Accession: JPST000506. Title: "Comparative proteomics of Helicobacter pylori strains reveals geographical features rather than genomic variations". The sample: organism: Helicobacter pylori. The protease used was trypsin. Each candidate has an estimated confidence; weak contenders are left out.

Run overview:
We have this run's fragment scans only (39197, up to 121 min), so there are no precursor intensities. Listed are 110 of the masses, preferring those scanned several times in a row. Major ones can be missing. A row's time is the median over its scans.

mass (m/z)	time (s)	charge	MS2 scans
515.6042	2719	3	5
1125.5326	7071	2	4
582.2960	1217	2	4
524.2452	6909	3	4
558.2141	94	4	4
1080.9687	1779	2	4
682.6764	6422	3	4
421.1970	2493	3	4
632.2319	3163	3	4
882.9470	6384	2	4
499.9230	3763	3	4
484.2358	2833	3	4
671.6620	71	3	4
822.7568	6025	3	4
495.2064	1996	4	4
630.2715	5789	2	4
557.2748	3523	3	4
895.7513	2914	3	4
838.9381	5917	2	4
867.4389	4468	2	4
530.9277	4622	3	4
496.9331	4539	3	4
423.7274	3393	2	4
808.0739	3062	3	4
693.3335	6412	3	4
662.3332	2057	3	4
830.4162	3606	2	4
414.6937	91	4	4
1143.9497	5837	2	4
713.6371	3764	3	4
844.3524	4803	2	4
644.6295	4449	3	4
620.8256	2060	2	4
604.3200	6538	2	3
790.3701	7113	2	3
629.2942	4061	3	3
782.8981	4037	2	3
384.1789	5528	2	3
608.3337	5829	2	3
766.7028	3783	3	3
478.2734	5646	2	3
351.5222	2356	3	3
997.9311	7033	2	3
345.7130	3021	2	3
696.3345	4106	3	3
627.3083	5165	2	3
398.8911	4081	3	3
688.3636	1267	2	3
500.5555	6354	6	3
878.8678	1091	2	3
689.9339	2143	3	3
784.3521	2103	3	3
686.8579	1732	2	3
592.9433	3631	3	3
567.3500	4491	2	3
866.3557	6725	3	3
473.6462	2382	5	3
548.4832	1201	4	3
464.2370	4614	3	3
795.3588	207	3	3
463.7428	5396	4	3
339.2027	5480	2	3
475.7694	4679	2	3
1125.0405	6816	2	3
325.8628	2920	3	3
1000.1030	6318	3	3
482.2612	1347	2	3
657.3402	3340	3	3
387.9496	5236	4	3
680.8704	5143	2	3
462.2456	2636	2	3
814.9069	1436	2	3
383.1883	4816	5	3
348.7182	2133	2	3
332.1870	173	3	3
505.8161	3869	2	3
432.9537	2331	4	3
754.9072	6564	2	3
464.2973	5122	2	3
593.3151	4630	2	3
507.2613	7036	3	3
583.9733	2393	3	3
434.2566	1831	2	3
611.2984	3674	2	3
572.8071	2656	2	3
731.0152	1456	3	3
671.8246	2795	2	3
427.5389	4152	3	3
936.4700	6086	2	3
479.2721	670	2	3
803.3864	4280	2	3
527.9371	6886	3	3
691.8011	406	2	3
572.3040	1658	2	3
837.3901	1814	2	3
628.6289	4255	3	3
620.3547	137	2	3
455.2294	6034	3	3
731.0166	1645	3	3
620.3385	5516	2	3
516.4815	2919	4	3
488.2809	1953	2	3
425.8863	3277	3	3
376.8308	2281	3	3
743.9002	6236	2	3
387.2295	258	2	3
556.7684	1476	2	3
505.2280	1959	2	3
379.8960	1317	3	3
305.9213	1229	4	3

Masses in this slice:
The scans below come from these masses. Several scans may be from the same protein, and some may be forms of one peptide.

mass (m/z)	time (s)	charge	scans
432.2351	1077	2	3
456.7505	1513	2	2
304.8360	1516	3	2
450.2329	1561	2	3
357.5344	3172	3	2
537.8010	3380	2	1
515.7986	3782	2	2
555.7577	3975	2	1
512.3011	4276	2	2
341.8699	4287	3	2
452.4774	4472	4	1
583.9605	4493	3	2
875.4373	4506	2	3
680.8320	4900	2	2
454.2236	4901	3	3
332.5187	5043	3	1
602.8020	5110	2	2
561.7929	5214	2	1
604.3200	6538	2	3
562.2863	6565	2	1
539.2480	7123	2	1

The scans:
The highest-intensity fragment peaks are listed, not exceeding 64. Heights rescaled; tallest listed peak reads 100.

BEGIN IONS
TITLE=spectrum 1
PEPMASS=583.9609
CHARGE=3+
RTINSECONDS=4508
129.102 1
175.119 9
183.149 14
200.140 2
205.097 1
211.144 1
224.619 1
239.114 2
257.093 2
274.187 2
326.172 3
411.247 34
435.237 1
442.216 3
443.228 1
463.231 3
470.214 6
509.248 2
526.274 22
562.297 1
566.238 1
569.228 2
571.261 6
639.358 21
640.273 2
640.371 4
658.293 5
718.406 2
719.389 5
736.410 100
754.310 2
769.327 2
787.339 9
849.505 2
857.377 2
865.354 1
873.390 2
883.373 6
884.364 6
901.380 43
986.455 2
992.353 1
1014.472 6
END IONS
Top hit: FGQHTSENIPIDHVR, probability 0.65 or FGQHTSENIPLDHVR, probability 0.35
Mass alone cannot separate the I and L versions.
Protein: Cell division protein FtsZ (ftsZ, A0A1Q2RL55)
Assignments for the leading candidate:
  175.119 y1
  183.149 internal-IP-CO
  205.097 b2
  211.144 internal-IP
  239.114 internal-HT
  274.187 y2
  326.172 internal-PID
  411.247 y3
  463.231 internal-PIDH
  470.214 b4
  509.248 y4-NH3
  526.274 y4
  562.297 internal-PIDHV
  571.261 b5
  639.358 y5
  658.293 b6
  718.406 y6-H2O
  719.389 y6-NH3
  736.410 y6
  769.327 b7-H2O
  787.339 b7
  873.390 a8
  883.373 b8-H2O
  901.380 b8
  1014.472 b9

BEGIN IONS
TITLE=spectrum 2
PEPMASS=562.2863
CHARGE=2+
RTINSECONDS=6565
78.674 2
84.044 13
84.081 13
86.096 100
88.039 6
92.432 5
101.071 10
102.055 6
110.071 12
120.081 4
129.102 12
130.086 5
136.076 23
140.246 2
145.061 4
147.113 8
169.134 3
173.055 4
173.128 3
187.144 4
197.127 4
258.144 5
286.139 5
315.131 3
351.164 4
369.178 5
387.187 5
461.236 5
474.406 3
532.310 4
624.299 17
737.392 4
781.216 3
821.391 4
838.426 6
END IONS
Top hit: N[+0.9840]GLTIYGQEK, probability 0.98
Protein: site-specific DNA-methyltransferase (adenine-specific) (EGV97_04265, A0A4Y4XBI6)
Assignments:
  84.044 immonium E-H2O
  84.081 immonium K-NH3
  86.096 immonium L/I
  88.039 a1
  101.071 immonium Q
  102.055 immonium E
  129.102 y1-H2O
  130.086 y1-NH3
  136.076 immonium Y
  145.061 a2
  147.113 y1
  173.055 b2
  258.144 a3
  286.139 b3
  315.131 internal-GQE
  369.178 b4-H2O
  387.187 b4
  461.236 y4
  624.299 y5
  737.392 y6
  838.426 y7

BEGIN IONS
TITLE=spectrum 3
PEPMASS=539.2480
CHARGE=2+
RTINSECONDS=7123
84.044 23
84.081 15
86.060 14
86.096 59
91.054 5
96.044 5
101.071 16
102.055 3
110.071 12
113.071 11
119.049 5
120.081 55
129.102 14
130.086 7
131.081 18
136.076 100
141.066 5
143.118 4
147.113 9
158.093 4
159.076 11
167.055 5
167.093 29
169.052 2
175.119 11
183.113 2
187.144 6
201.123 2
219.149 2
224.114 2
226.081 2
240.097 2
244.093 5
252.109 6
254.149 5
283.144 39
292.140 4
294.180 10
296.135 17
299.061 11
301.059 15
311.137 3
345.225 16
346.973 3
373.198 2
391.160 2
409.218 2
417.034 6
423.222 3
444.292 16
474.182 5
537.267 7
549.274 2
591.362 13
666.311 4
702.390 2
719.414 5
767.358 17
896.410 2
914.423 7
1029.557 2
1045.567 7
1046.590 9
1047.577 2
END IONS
Top hit: YFTENEFK, probability 0.99
Protein: HD family hydrolase (ECC12_08085, A0A438PN96)
Assignments:
  84.044 immonium E-H2O
  84.081 immonium K-NH3
  102.055 immonium E
  120.081 immonium F
  129.102 y1-H2O
  130.086 y1-NH3
  136.076 immonium Y
  147.113 y1
  283.144 a2
  294.180 y2
  311.137 b2
  391.160 internal-NEF
  423.222 y3
  474.182 internal-TENE
  537.267 y4
  666.311 y5
  767.358 y6
  896.410 y7-H2O
  914.423 y7

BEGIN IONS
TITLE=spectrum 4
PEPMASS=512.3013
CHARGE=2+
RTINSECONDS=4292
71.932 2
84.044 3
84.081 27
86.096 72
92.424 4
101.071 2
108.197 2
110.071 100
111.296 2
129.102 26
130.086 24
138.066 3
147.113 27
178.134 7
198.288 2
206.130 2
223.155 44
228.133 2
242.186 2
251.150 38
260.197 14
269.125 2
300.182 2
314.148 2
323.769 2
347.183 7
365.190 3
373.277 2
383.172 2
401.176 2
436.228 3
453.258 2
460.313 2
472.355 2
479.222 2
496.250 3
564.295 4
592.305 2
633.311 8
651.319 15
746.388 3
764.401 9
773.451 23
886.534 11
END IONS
Top hit: HLNAQSLLK, probability 0.99
Protein: DUF5644 domain-containing protein (F7218_01720, A0A7K1NYY0)
Assignments:
  84.044 immonium Q-NH3
  84.081 immonium K-NH3
  86.096 immonium L/I
  101.071 immonium Q
  110.071 immonium H
  129.102 y1-H2O
  130.086 y1-NH3
  147.113 y1
  223.155 a2
  228.133 internal-LN
  242.186 y2-H2O
  251.150 b2
  260.197 y2
  314.148 internal-NAQ
  347.183 b3-H2O
  365.190 b3
  373.277 y3
  401.176 internal-NAQS
  436.228 b4
  460.313 y4
  564.295 b5
  633.311 b6-H2O
  651.319 b6
  746.388 b7-H2O
  764.401 b7
  773.451 y7
  886.534 y8

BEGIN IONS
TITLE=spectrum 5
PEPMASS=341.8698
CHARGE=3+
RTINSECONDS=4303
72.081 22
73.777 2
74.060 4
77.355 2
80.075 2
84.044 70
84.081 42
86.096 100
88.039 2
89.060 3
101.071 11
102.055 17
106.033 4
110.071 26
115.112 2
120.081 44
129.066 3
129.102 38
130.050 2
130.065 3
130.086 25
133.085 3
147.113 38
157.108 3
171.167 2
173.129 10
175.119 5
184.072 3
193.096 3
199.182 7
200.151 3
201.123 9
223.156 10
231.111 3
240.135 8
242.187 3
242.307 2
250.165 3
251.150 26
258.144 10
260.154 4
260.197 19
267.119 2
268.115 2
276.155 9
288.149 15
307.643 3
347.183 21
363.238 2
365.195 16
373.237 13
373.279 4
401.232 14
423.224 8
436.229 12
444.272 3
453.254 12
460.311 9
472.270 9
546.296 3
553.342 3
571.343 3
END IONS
Same neutral mass as scan 4, in a different charge state and at about the same time. The peaks in common include scan 4's b2, b3, b4, y1, y2, y3 and y4.
Top hit: HLNAQSLLK, probability 0.99
Protein: DUF5644 domain-containing protein (F7218_01720, A0A7K1NYY0)
Assignments:
  74.060 y1^2
  84.044 immonium Q-NH3
  84.081 immonium K-NH3
  86.096 immonium L/I
  101.071 immonium Q
  110.071 immonium H
  129.102 y1-H2O
  130.086 y1-NH3
  147.113 y1
  173.129 internal-SL-CO
  201.123 internal-SL
  223.156 a2
  242.187 y2-H2O
  251.150 b2
  260.197 y2
  347.183 b3-H2O
  365.195 b3
  373.279 y3
  436.229 b4
  460.311 y4
  571.343 y5-NH3

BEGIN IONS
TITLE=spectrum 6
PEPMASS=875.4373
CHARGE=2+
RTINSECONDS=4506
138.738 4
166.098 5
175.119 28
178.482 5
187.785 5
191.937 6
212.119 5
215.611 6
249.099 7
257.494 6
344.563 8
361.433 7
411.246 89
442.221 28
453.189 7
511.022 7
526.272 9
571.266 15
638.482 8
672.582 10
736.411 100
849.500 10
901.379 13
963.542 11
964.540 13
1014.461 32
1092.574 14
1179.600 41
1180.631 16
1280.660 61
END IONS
Top hit: FGQHTSENIPIDHVR, probability 0.65 or FGQHTSENIPLDHVR, probability 0.35
Mass alone cannot separate the I and L versions.
Protein: Cell division protein FtsZ (ftsZ, A0A1Q2RL55)
Assignments for the leading candidate:
  175.119 y1
  411.246 y3
  453.189 b4-NH3
  526.272 y4
  571.266 b5
  736.411 y6
  849.500 y7
  901.379 b8
  963.542 y8
  964.540 y8+i
  1014.461 b9
  1092.574 y9
  1179.600 y10
  1280.660 y11

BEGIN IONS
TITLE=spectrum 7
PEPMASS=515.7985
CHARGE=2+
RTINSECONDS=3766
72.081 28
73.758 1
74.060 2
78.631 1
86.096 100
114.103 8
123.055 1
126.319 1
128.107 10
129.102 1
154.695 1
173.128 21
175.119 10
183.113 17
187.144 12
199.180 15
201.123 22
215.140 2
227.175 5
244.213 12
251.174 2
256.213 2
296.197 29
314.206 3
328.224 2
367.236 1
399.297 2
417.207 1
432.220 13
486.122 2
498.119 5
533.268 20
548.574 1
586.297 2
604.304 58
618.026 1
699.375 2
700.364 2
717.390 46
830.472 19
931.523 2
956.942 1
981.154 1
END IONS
Top hit: VTIIATGAER, probability 0.99
Protein: Cell division protein FtsZ (ftsZ, A0A1Q2RL55)
Assignments:
  72.081 immonium V
  74.060 immonium T
  86.096 immonium L/I
  173.128 a2
  175.119 y1
  183.113 b2-H2O
  187.144 internal-TI-CO
  199.180 internal-II-CO
  201.123 b2
  215.140 internal-TI
  227.175 internal-II
  296.197 b3-H2O
  314.206 b3
  328.224 internal-TII
  432.220 y4
  533.268 y5
  586.297 y6-H2O
  604.304 y6
  699.375 y7-H2O
  700.364 y7-NH3
  717.390 y7
  830.472 y8
  931.523 y9

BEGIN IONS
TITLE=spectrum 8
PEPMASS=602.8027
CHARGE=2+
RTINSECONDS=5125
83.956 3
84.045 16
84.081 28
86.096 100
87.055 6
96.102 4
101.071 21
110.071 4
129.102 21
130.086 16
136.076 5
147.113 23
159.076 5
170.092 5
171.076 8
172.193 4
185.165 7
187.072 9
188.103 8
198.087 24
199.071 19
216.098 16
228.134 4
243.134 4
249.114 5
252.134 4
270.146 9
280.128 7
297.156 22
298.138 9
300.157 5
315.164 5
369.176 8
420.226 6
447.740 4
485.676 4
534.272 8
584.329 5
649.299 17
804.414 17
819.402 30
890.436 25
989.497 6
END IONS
Top hit: QSVAGLDNC[+57.0215]IK, probability 0.99
Protein: HD family hydrolase (ECC12_08085, A0A438PN96)
Assignments:
  84.045 immonium Q-NH3
  84.081 immonium K-NH3
  86.096 immonium L/I
  87.055 immonium N
  101.071 a1
  129.102 y1-H2O
  130.086 y1-NH3
  147.113 y1
  188.103 a2
  198.087 b2-H2O
  199.071 b2-NH3
  216.098 b2
  228.134 internal-VAG
  297.156 b3-H2O
  298.138 b3-NH3
  315.164 b3
  369.176 b4-NH3
  420.226 y3
  534.272 y4
  649.299 y5
  819.402 y7
  890.436 y8
  989.497 y9

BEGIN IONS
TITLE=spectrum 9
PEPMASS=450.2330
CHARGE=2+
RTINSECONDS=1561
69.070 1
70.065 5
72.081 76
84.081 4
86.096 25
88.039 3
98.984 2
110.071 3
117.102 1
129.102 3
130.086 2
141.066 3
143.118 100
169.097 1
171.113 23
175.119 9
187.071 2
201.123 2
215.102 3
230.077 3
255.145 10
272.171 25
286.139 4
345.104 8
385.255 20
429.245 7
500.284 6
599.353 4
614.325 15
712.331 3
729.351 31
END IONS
Top hit: AVDNDIPR, probability 0.99
Protein: beta-lactamase (C2842_05765, A0AAC8SB87)
Assignments:
  70.065 immonium P
  72.081 immonium V
  86.096 immonium L/I
  88.039 immonium D
  143.118 a2
  171.113 b2
  175.119 y1
  215.102 internal-VD
  230.077 internal-DN
  255.145 y2-NH3
  272.171 y2
  286.139 b3
  345.104 internal-DND
  385.255 y3
  500.284 y4
  614.325 y5
  712.331 y6-NH3
  729.351 y6

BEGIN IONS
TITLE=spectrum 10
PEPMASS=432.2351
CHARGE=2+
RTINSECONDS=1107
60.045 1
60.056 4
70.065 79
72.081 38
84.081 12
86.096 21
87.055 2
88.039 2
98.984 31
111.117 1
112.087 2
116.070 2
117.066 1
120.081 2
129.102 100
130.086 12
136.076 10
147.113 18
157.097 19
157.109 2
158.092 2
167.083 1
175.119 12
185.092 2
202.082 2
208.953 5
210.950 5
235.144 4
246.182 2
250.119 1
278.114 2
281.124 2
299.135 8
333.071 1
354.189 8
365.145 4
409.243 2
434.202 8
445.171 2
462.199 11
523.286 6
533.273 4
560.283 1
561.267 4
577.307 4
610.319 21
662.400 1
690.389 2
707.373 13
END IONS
Top hit: GVPSNYVK, probability 0.99
Protein: beta-lactamase (C2842_05765, A0AAC8SB87)
Assignments:
  60.045 immonium S
  70.065 immonium P
  72.081 immonium V
  84.081 immonium K-NH3
  87.055 immonium N
  129.102 a2
  130.086 y1-NH3
  136.076 immonium Y
  147.113 y1
  157.097 b2
  167.083 internal-PS-H2O
  185.092 internal-PS
  202.082 internal-SN
  246.182 y2
  250.119 internal-NY-CO
  278.114 internal-NY
  281.124 internal-PSN-H2O
  299.135 internal-PSN
  354.189 y6^2
  365.145 internal-SNY
  409.243 y3
  462.199 internal-PSNY
  523.286 y4
  561.267 internal-PSNYV
  610.319 y5
  707.373 y6

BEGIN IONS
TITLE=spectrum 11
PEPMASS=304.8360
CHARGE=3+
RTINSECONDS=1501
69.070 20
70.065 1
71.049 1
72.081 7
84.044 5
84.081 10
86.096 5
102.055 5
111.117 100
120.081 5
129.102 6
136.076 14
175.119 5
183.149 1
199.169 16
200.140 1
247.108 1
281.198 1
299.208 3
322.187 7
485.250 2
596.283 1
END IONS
Top hit: KAVEYFR, probability 0.99
Protein: beta-lactamase (C2842_05765, A0AAC8SB87)
Assignments:
  72.081 immonium V
  84.044 immonium E-H2O
  84.081 immonium K-NH3
  102.055 immonium E
  120.081 immonium F
  136.076 immonium Y
  175.119 y1
  200.140 b2
  281.198 b3-H2O
  299.208 b3
  322.187 y2
  485.250 y3
  596.283 y4-H2O

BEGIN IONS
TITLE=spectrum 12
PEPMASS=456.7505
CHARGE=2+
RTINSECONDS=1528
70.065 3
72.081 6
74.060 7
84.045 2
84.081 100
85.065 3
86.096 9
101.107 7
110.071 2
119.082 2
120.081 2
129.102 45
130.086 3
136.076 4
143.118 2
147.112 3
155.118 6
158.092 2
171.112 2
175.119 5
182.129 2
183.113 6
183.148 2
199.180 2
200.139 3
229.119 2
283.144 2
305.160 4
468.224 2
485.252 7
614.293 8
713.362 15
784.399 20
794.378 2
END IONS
The same neutral mass as scan 11, in a different charge state and at about the same time. Recurring here: scan 11's b2, y1 and y3.
Top hit: KAVEYFR, probability 0.99
Protein: beta-lactamase (C2842_05765, A0AAC8SB87)
Assignments:
  72.081 immonium V
  84.045 immonium E-H2O
  84.081 immonium K-NH3
  101.107 a1
  120.081 immonium F
  136.076 immonium Y
  158.092 y1-NH3
  175.119 y1
  182.129 b2-H2O
  183.113 b2-NH3
  200.139 b2
  305.160 y2-NH3
  468.224 y3-NH3
  485.252 y3
  614.293 y4
  713.362 y5
  784.399 y6

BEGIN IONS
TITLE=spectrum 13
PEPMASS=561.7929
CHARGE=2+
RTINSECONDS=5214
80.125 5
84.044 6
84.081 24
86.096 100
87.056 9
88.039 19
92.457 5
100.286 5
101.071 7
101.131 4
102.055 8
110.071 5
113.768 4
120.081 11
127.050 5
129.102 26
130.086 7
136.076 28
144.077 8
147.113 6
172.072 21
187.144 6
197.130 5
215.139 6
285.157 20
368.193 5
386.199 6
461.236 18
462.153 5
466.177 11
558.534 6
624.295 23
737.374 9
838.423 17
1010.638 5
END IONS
Against scan 2, the neutral mass is about 0.99 Da lighter. The peaks in common include that scan's y1, y4, y5 and y7. Shifted by that mass: that scan's b2 to 172.072, b3 to 285.157, b4 to 386.199.
Top hit: NGLTIYGQEK, probability 0.99
Protein: site-specific DNA-methyltransferase (adenine-specific) (EGV97_04265, A0A4Y4XBI6)
Assignments:
  84.044 immonium E-H2O
  84.081 immonium K-NH3
  86.096 immonium L/I
  87.056 a1
  101.071 immonium Q
  102.055 immonium E
  129.102 y1-H2O
  130.086 y1-NH3
  136.076 immonium Y
  144.077 a2
  147.113 y1
  172.072 b2
  187.144 internal-LT-CO
  197.130 internal-LT-H2O
  215.139 internal-LT
  285.157 b3
  368.193 b4-H2O
  386.199 b4
  461.236 y4
  624.295 y5
  737.374 y6
  838.423 y7

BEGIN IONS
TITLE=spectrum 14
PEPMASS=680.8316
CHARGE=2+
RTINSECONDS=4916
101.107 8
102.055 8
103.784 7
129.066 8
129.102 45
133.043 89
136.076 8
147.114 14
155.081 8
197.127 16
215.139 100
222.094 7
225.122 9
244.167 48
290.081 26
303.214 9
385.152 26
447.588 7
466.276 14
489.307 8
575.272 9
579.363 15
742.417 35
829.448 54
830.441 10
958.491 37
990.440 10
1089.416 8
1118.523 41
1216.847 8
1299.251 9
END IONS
Top hit: EIC[+57.0215]ESYIYRK, probability 0.99
Protein: Uridylate kinase (pyrH, P56106)
Assignments:
  101.107 immonium K
  102.055 a1
  129.102 y1-H2O
  133.043 immonium C(cam)
  136.076 immonium Y
  147.114 y1
  215.139 a2
  225.122 b2-H2O
  290.081 internal-C[+57.0215]E
  303.214 y2
  385.152 b3-H2O
  466.276 y3
  579.363 y4
  742.417 y5
  829.448 y6
  958.491 y7
  1118.523 y8

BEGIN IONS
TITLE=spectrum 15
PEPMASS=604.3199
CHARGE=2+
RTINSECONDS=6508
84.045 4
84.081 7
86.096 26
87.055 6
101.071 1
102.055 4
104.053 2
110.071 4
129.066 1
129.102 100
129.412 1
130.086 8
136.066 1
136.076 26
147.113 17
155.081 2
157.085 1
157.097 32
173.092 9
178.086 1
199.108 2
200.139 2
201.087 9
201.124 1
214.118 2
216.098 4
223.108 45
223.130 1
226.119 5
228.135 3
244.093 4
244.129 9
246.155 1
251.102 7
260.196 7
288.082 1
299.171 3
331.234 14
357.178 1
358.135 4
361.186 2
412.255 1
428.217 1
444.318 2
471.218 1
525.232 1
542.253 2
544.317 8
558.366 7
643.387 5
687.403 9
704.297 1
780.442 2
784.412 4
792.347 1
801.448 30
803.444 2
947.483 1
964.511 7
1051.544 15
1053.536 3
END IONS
Top hit: GVSYNENIALK, probability 0.99
Protein: DUF5644 domain-containing protein (F7218_01720, A0A7K1NYY0)
Assignments:
  84.045 immonium E-H2O
  84.081 immonium K-NH3
  86.096 immonium L/I
  87.055 immonium N
  102.055 immonium E
  129.102 a2
  130.086 y1-NH3
  136.076 immonium Y
  147.113 y1
  157.097 b2
  200.139 internal-NI-CO
  216.098 internal-NE-CO
  223.108 internal-SY-CO
  226.119 b3-H2O
  228.135 internal-NI
  244.093 internal-NE
  244.129 b3
  251.102 internal-SY
  260.196 y2
  299.171 internal-NIA
  331.234 y3
  357.178 internal-ENI
  358.135 internal-NEN
  412.255 internal-NIAL
  428.217 internal-ENIA
  444.318 y4
  471.218 internal-NENI
  558.366 y5
  687.403 y6
  801.448 y7
  947.483 y8-NH3
  964.511 y8
  1051.544 y9

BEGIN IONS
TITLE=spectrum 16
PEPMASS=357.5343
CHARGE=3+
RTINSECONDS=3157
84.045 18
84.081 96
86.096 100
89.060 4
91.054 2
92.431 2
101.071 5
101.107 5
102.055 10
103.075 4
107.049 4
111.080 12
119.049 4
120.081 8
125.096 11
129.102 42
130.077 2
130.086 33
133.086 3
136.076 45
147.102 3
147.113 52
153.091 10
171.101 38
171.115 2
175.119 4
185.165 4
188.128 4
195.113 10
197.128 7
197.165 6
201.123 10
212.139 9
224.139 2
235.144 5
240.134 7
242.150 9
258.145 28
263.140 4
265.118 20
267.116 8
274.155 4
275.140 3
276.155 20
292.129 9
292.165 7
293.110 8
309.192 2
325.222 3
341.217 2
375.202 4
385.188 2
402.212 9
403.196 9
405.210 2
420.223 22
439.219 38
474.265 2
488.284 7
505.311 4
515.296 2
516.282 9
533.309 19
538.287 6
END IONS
Top hit: KYQLVYEK, probability 0.99
Protein: DUF5644 domain-containing protein (F7218_01720, A0A7K1NYY0)
Assignments:
  84.045 immonium E-H2O
  84.081 immonium K-NH3
  86.096 immonium L/I
  101.071 immonium Q
  101.107 a1
  102.055 immonium E
  129.102 y1-H2O
  130.086 y1-NH3
  136.076 immonium Y
  147.113 y1
  235.144 internal-VY-CO
  242.150 internal-QL
  258.145 y2-H2O
  263.140 internal-VY
  274.155 b2-H2O
  275.140 b2-NH3
  276.155 y2
  292.129 internal-YQ
  292.165 b2
  341.217 internal-QLV
  402.212 b3-H2O
  403.196 b3-NH3
  420.223 b3
  439.219 y3
  505.311 a4
  515.296 b4-H2O
  516.282 b4-NH3
  533.309 b4
  538.287 y4

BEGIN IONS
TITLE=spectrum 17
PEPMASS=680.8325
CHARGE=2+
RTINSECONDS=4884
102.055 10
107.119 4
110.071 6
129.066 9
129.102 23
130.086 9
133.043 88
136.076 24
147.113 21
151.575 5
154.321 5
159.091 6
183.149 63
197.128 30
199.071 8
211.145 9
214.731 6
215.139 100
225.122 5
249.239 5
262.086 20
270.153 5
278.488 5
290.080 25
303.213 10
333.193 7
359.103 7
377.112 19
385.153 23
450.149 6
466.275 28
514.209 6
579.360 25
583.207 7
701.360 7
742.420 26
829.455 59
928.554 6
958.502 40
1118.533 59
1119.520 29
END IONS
Same precursor as scan 14. Shared peaks include that scan's y1, y2, y3, y4, y5, y6, y7 and y8.
Top hit: EIC[+57.0215]ESYIYRK, probability 0.99
Protein: Uridylate kinase (pyrH, P56106)
Assignments:
  102.055 a1
  129.102 y1-H2O
  130.086 y1-NH3
  133.043 immonium C(cam)
  136.076 immonium Y
  147.113 y1
  215.139 a2
  225.122 b2-H2O
  262.086 internal-C[+57.0215]E-CO
  290.080 internal-C[+57.0215]E
  303.213 y2
  359.103 internal-C[+57.0215]ES-H2O
  377.112 internal-C[+57.0215]ES
  385.153 b3-H2O
  466.275 y3
  579.360 y4
  742.420 y5
  829.455 y6
  958.502 y7
  1118.533 y8

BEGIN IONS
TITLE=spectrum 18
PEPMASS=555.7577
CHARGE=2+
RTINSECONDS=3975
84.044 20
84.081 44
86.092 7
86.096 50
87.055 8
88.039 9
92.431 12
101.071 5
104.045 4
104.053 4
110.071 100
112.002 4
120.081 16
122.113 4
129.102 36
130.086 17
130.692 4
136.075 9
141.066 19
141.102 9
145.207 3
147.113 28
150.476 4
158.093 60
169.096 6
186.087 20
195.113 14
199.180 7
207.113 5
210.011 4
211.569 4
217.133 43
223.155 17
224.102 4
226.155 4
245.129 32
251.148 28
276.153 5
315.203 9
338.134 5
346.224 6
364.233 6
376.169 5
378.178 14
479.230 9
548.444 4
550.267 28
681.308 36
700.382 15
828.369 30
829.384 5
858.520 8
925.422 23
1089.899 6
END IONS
Top hit: NAPFMATC[+57.0215]AK, probability 0.99
Protein: 3-deoxy-manno-octulosonate cytidylyltransferase (kdsB, O25016)
Assignments:
  84.081 immonium K-NH3
  87.055 a1
  104.053 immonium M
  120.081 immonium F
  129.102 y1-H2O
  130.086 y1-NH3
  147.113 y1
  158.093 a2
  186.087 b2
  376.169 internal-PFM
  378.178 y3
  479.230 y4
  550.267 y5
  681.308 y6
  828.369 y7
  925.422 y8

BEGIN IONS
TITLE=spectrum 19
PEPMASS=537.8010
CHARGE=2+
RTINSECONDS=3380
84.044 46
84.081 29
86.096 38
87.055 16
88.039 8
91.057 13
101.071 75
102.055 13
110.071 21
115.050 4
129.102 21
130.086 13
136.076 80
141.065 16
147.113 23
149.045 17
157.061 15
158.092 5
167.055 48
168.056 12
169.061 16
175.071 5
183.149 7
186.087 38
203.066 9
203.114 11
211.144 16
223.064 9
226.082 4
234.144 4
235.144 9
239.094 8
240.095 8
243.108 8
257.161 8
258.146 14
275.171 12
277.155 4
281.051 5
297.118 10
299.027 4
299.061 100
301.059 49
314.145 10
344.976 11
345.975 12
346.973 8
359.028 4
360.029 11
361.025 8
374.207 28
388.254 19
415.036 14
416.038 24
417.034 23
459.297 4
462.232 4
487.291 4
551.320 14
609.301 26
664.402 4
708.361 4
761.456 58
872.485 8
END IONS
Top hit: ANQPLYIQK, probability 0.99
Protein: NAD kinase (ppnK, A0A238GWK8)
Assignments:
  84.044 immonium Q-NH3
  84.081 immonium K-NH3
  86.096 immonium L/I
  87.055 immonium N
  101.071 immonium Q
  129.102 y1-H2O
  130.086 y1-NH3
  136.076 immonium Y
  147.113 y1
  158.092 a2
  169.061 b2-NH3
  186.087 b2
  257.161 y2-H2O
  258.146 y2-NH3
  275.171 y2
  297.118 b3-NH3
  314.145 b3
  374.207 internal-PLY
  388.254 y3
  487.291 internal-PLYI
  551.320 y4
  664.402 y5
  761.456 y6
  872.485 y7-NH3

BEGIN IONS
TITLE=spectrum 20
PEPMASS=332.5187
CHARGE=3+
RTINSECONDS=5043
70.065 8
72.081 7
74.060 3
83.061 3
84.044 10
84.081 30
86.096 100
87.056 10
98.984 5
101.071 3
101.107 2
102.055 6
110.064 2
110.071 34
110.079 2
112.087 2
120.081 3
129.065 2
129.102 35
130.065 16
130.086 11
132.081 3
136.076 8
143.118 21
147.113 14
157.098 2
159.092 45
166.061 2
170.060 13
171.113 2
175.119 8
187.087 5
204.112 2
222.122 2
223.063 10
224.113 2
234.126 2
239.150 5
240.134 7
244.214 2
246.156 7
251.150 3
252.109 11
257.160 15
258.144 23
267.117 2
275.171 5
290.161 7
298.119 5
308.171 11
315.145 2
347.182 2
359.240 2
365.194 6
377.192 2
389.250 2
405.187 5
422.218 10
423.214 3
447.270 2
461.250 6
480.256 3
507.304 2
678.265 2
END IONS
Top hit: GLHNLWQK, probability 0.99
Protein: Vacuolating cytotoxin domain-containing protein (HG562_03850, A0AAE7P9E8)
Assignments:
  74.060 y1^2
  84.044 immonium Q-NH3
  84.081 immonium K-NH3
  86.096 immonium L/I
  87.056 immonium N
  101.071 immonium Q
  101.107 immonium K
  110.071 immonium H
  129.102 y1-H2O
  130.086 y1-NH3
  143.118 a2
  147.113 y1
  159.092 immonium W
  171.113 b2
  224.113 internal-HN-CO
  251.150 internal-LH
  252.109 internal-HN
  257.160 y2-H2O
  258.144 y2-NH3
  275.171 y2
  290.161 b3-H2O
  308.171 b3
  315.145 internal-WQ
  365.194 internal-LHN
  405.187 b4-NH3
  422.218 b4
  461.250 y3

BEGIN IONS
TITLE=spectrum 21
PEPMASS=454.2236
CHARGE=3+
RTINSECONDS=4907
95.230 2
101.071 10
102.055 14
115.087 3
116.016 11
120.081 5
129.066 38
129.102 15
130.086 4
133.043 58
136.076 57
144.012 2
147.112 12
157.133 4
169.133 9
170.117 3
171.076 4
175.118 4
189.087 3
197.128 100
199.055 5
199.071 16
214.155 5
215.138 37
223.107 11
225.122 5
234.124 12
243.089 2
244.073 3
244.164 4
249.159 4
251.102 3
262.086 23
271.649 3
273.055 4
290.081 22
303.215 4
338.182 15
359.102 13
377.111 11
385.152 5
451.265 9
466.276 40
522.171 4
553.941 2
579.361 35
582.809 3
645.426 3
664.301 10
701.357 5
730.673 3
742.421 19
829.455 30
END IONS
Same neutral mass as scan 14, in a different charge state and at about the same time. Shared peaks include scan 14's y1, y2, y3, y4, y5 and y6.
Top hit: EIC[+57.0215]ESYIYRK, probability 0.99
Protein: Uridylate kinase (pyrH, P56106)
Assignments:
  102.055 a1
  129.102 y1-H2O
  130.086 y1-NH3
  133.043 immonium C(cam)
  136.076 immonium Y
  147.112 y1
  215.138 a2
  225.122 b2-H2O
  303.215 y2
  359.102 internal-C[+57.0215]ES-H2O
  377.111 internal-C[+57.0215]ES
  385.152 b3-H2O
  466.276 y3
  579.361 y4
  742.421 y5
  829.455 y6

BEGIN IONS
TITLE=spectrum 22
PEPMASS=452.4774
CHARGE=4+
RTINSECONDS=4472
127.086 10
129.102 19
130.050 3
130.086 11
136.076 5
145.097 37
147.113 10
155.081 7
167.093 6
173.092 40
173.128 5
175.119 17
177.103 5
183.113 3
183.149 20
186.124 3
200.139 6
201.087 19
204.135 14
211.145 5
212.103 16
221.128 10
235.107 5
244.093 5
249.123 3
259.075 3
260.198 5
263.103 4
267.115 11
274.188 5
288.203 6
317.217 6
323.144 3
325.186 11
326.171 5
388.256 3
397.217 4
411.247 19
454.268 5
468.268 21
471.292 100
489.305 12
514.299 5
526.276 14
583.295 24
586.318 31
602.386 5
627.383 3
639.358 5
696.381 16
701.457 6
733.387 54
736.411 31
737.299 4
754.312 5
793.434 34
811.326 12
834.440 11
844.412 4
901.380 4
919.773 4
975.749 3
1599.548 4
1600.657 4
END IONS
Top hit: FGQHTSENIPIDH[+57.0215]VR, probability 0.30 or FGQHTSENIPLDH[+57.0215]VR, probability 0.30 or FGQHTSENIPID[+57.0215]HVR, probability 0.10
Protein: Cell division protein FtsZ (ftsZ, A0A1Q2RL55), if the peptide is right
Assignments for the leading candidate:
  175.119 y1
  177.103 a2
  274.188 y2
  397.217 y6^2
  468.268 y3
  583.295 y4
  696.381 y5
  793.434 y6
  901.380 b8

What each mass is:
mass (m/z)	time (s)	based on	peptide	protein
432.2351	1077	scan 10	GVPSNYVK	beta-lactamase (A0AAC8SB87)
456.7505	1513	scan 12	KAVEYFR	beta-lactamase (A0AAC8SB87)
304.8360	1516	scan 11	KAVEYFR	beta-lactamase (A0AAC8SB87)
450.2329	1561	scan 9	AVDNDIPR	beta-lactamase (A0AAC8SB87)
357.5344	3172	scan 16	KYQLVYEK	DUF5644 domain-containing protein (A0A7K1NYY0)
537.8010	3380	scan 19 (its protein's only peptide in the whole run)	ANQPLYIQK	ppnK (rests on one peptide)
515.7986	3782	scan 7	VTIIATGAER	ftsZ
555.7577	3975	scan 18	NAPFMATC[+57.0215]AK	kdsB
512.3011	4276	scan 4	HLNAQSLLK	DUF5644 domain-containing protein (A0A7K1NYY0)
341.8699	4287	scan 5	HLNAQSLLK	DUF5644 domain-containing protein (A0A7K1NYY0)
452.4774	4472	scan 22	FGQHTSENIPIDH[+57.0215]VR (only a guess)	ftsZ, if the peptide is right
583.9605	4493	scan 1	FGQHTSENIPIDHVR (I or L uncertain)	ftsZ
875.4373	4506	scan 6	FGQHTSENIPIDHVR (I or L uncertain)	ftsZ
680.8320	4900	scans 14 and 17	EIC[+57.0215]ESYIYRK	pyrH
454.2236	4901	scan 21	EIC[+57.0215]ESYIYRK	pyrH
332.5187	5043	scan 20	GLHNLWQK	Vacuolating cytotoxin domain-containing protein (A0AAE7P9E8)
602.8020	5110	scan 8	QSVAGLDNC[+57.0215]IK	HD family hydrolase (A0A438PN96)
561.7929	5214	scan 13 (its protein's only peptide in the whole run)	NGLTIYGQEK	site-specific DNA-methyltransferase (adenine-specific) (A0A4Y4XBI6) (rests on one peptide)
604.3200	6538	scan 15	GVSYNENIALK	DUF5644 domain-containing protein (A0A7K1NYY0)
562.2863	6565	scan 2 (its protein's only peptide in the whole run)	N[+0.9840]GLTIYGQEK	site-specific DNA-methyltransferase (adenine-specific) (A0A4Y4XBI6) (rests on one peptide)
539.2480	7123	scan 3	YFTENEFK	HD family hydrolase (A0A438PN96)

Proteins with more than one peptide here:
- Scans 1, 6 and 7: 2 peptides of Cell division protein FtsZ (ftsZ, A0A1Q2RL55). These scans cover residues 312-336 of its 385 residues. Scan 22 may belong here too.
- Scans 3 and 8: 2 peptides of HD family hydrolase (ECC12_08085, A0A438PN96). These scans cover residues 274-284 and 309-316 of its 406 residues.
- Scans 4, 5, 15 and 16: 3 peptides of DUF5644 domain-containing protein (F7218_01720, A0A7K1NYY0). These scans cover residues 45-55, 244-252 and 338-345 of its 495 residues.
- Scans 9, 10, 11 and 12: 3 peptides of beta-lactamase (C2842_05765, A0AAC8SB87). These scans cover residues 92-99, 120-126 and 149-156 of its 256 residues.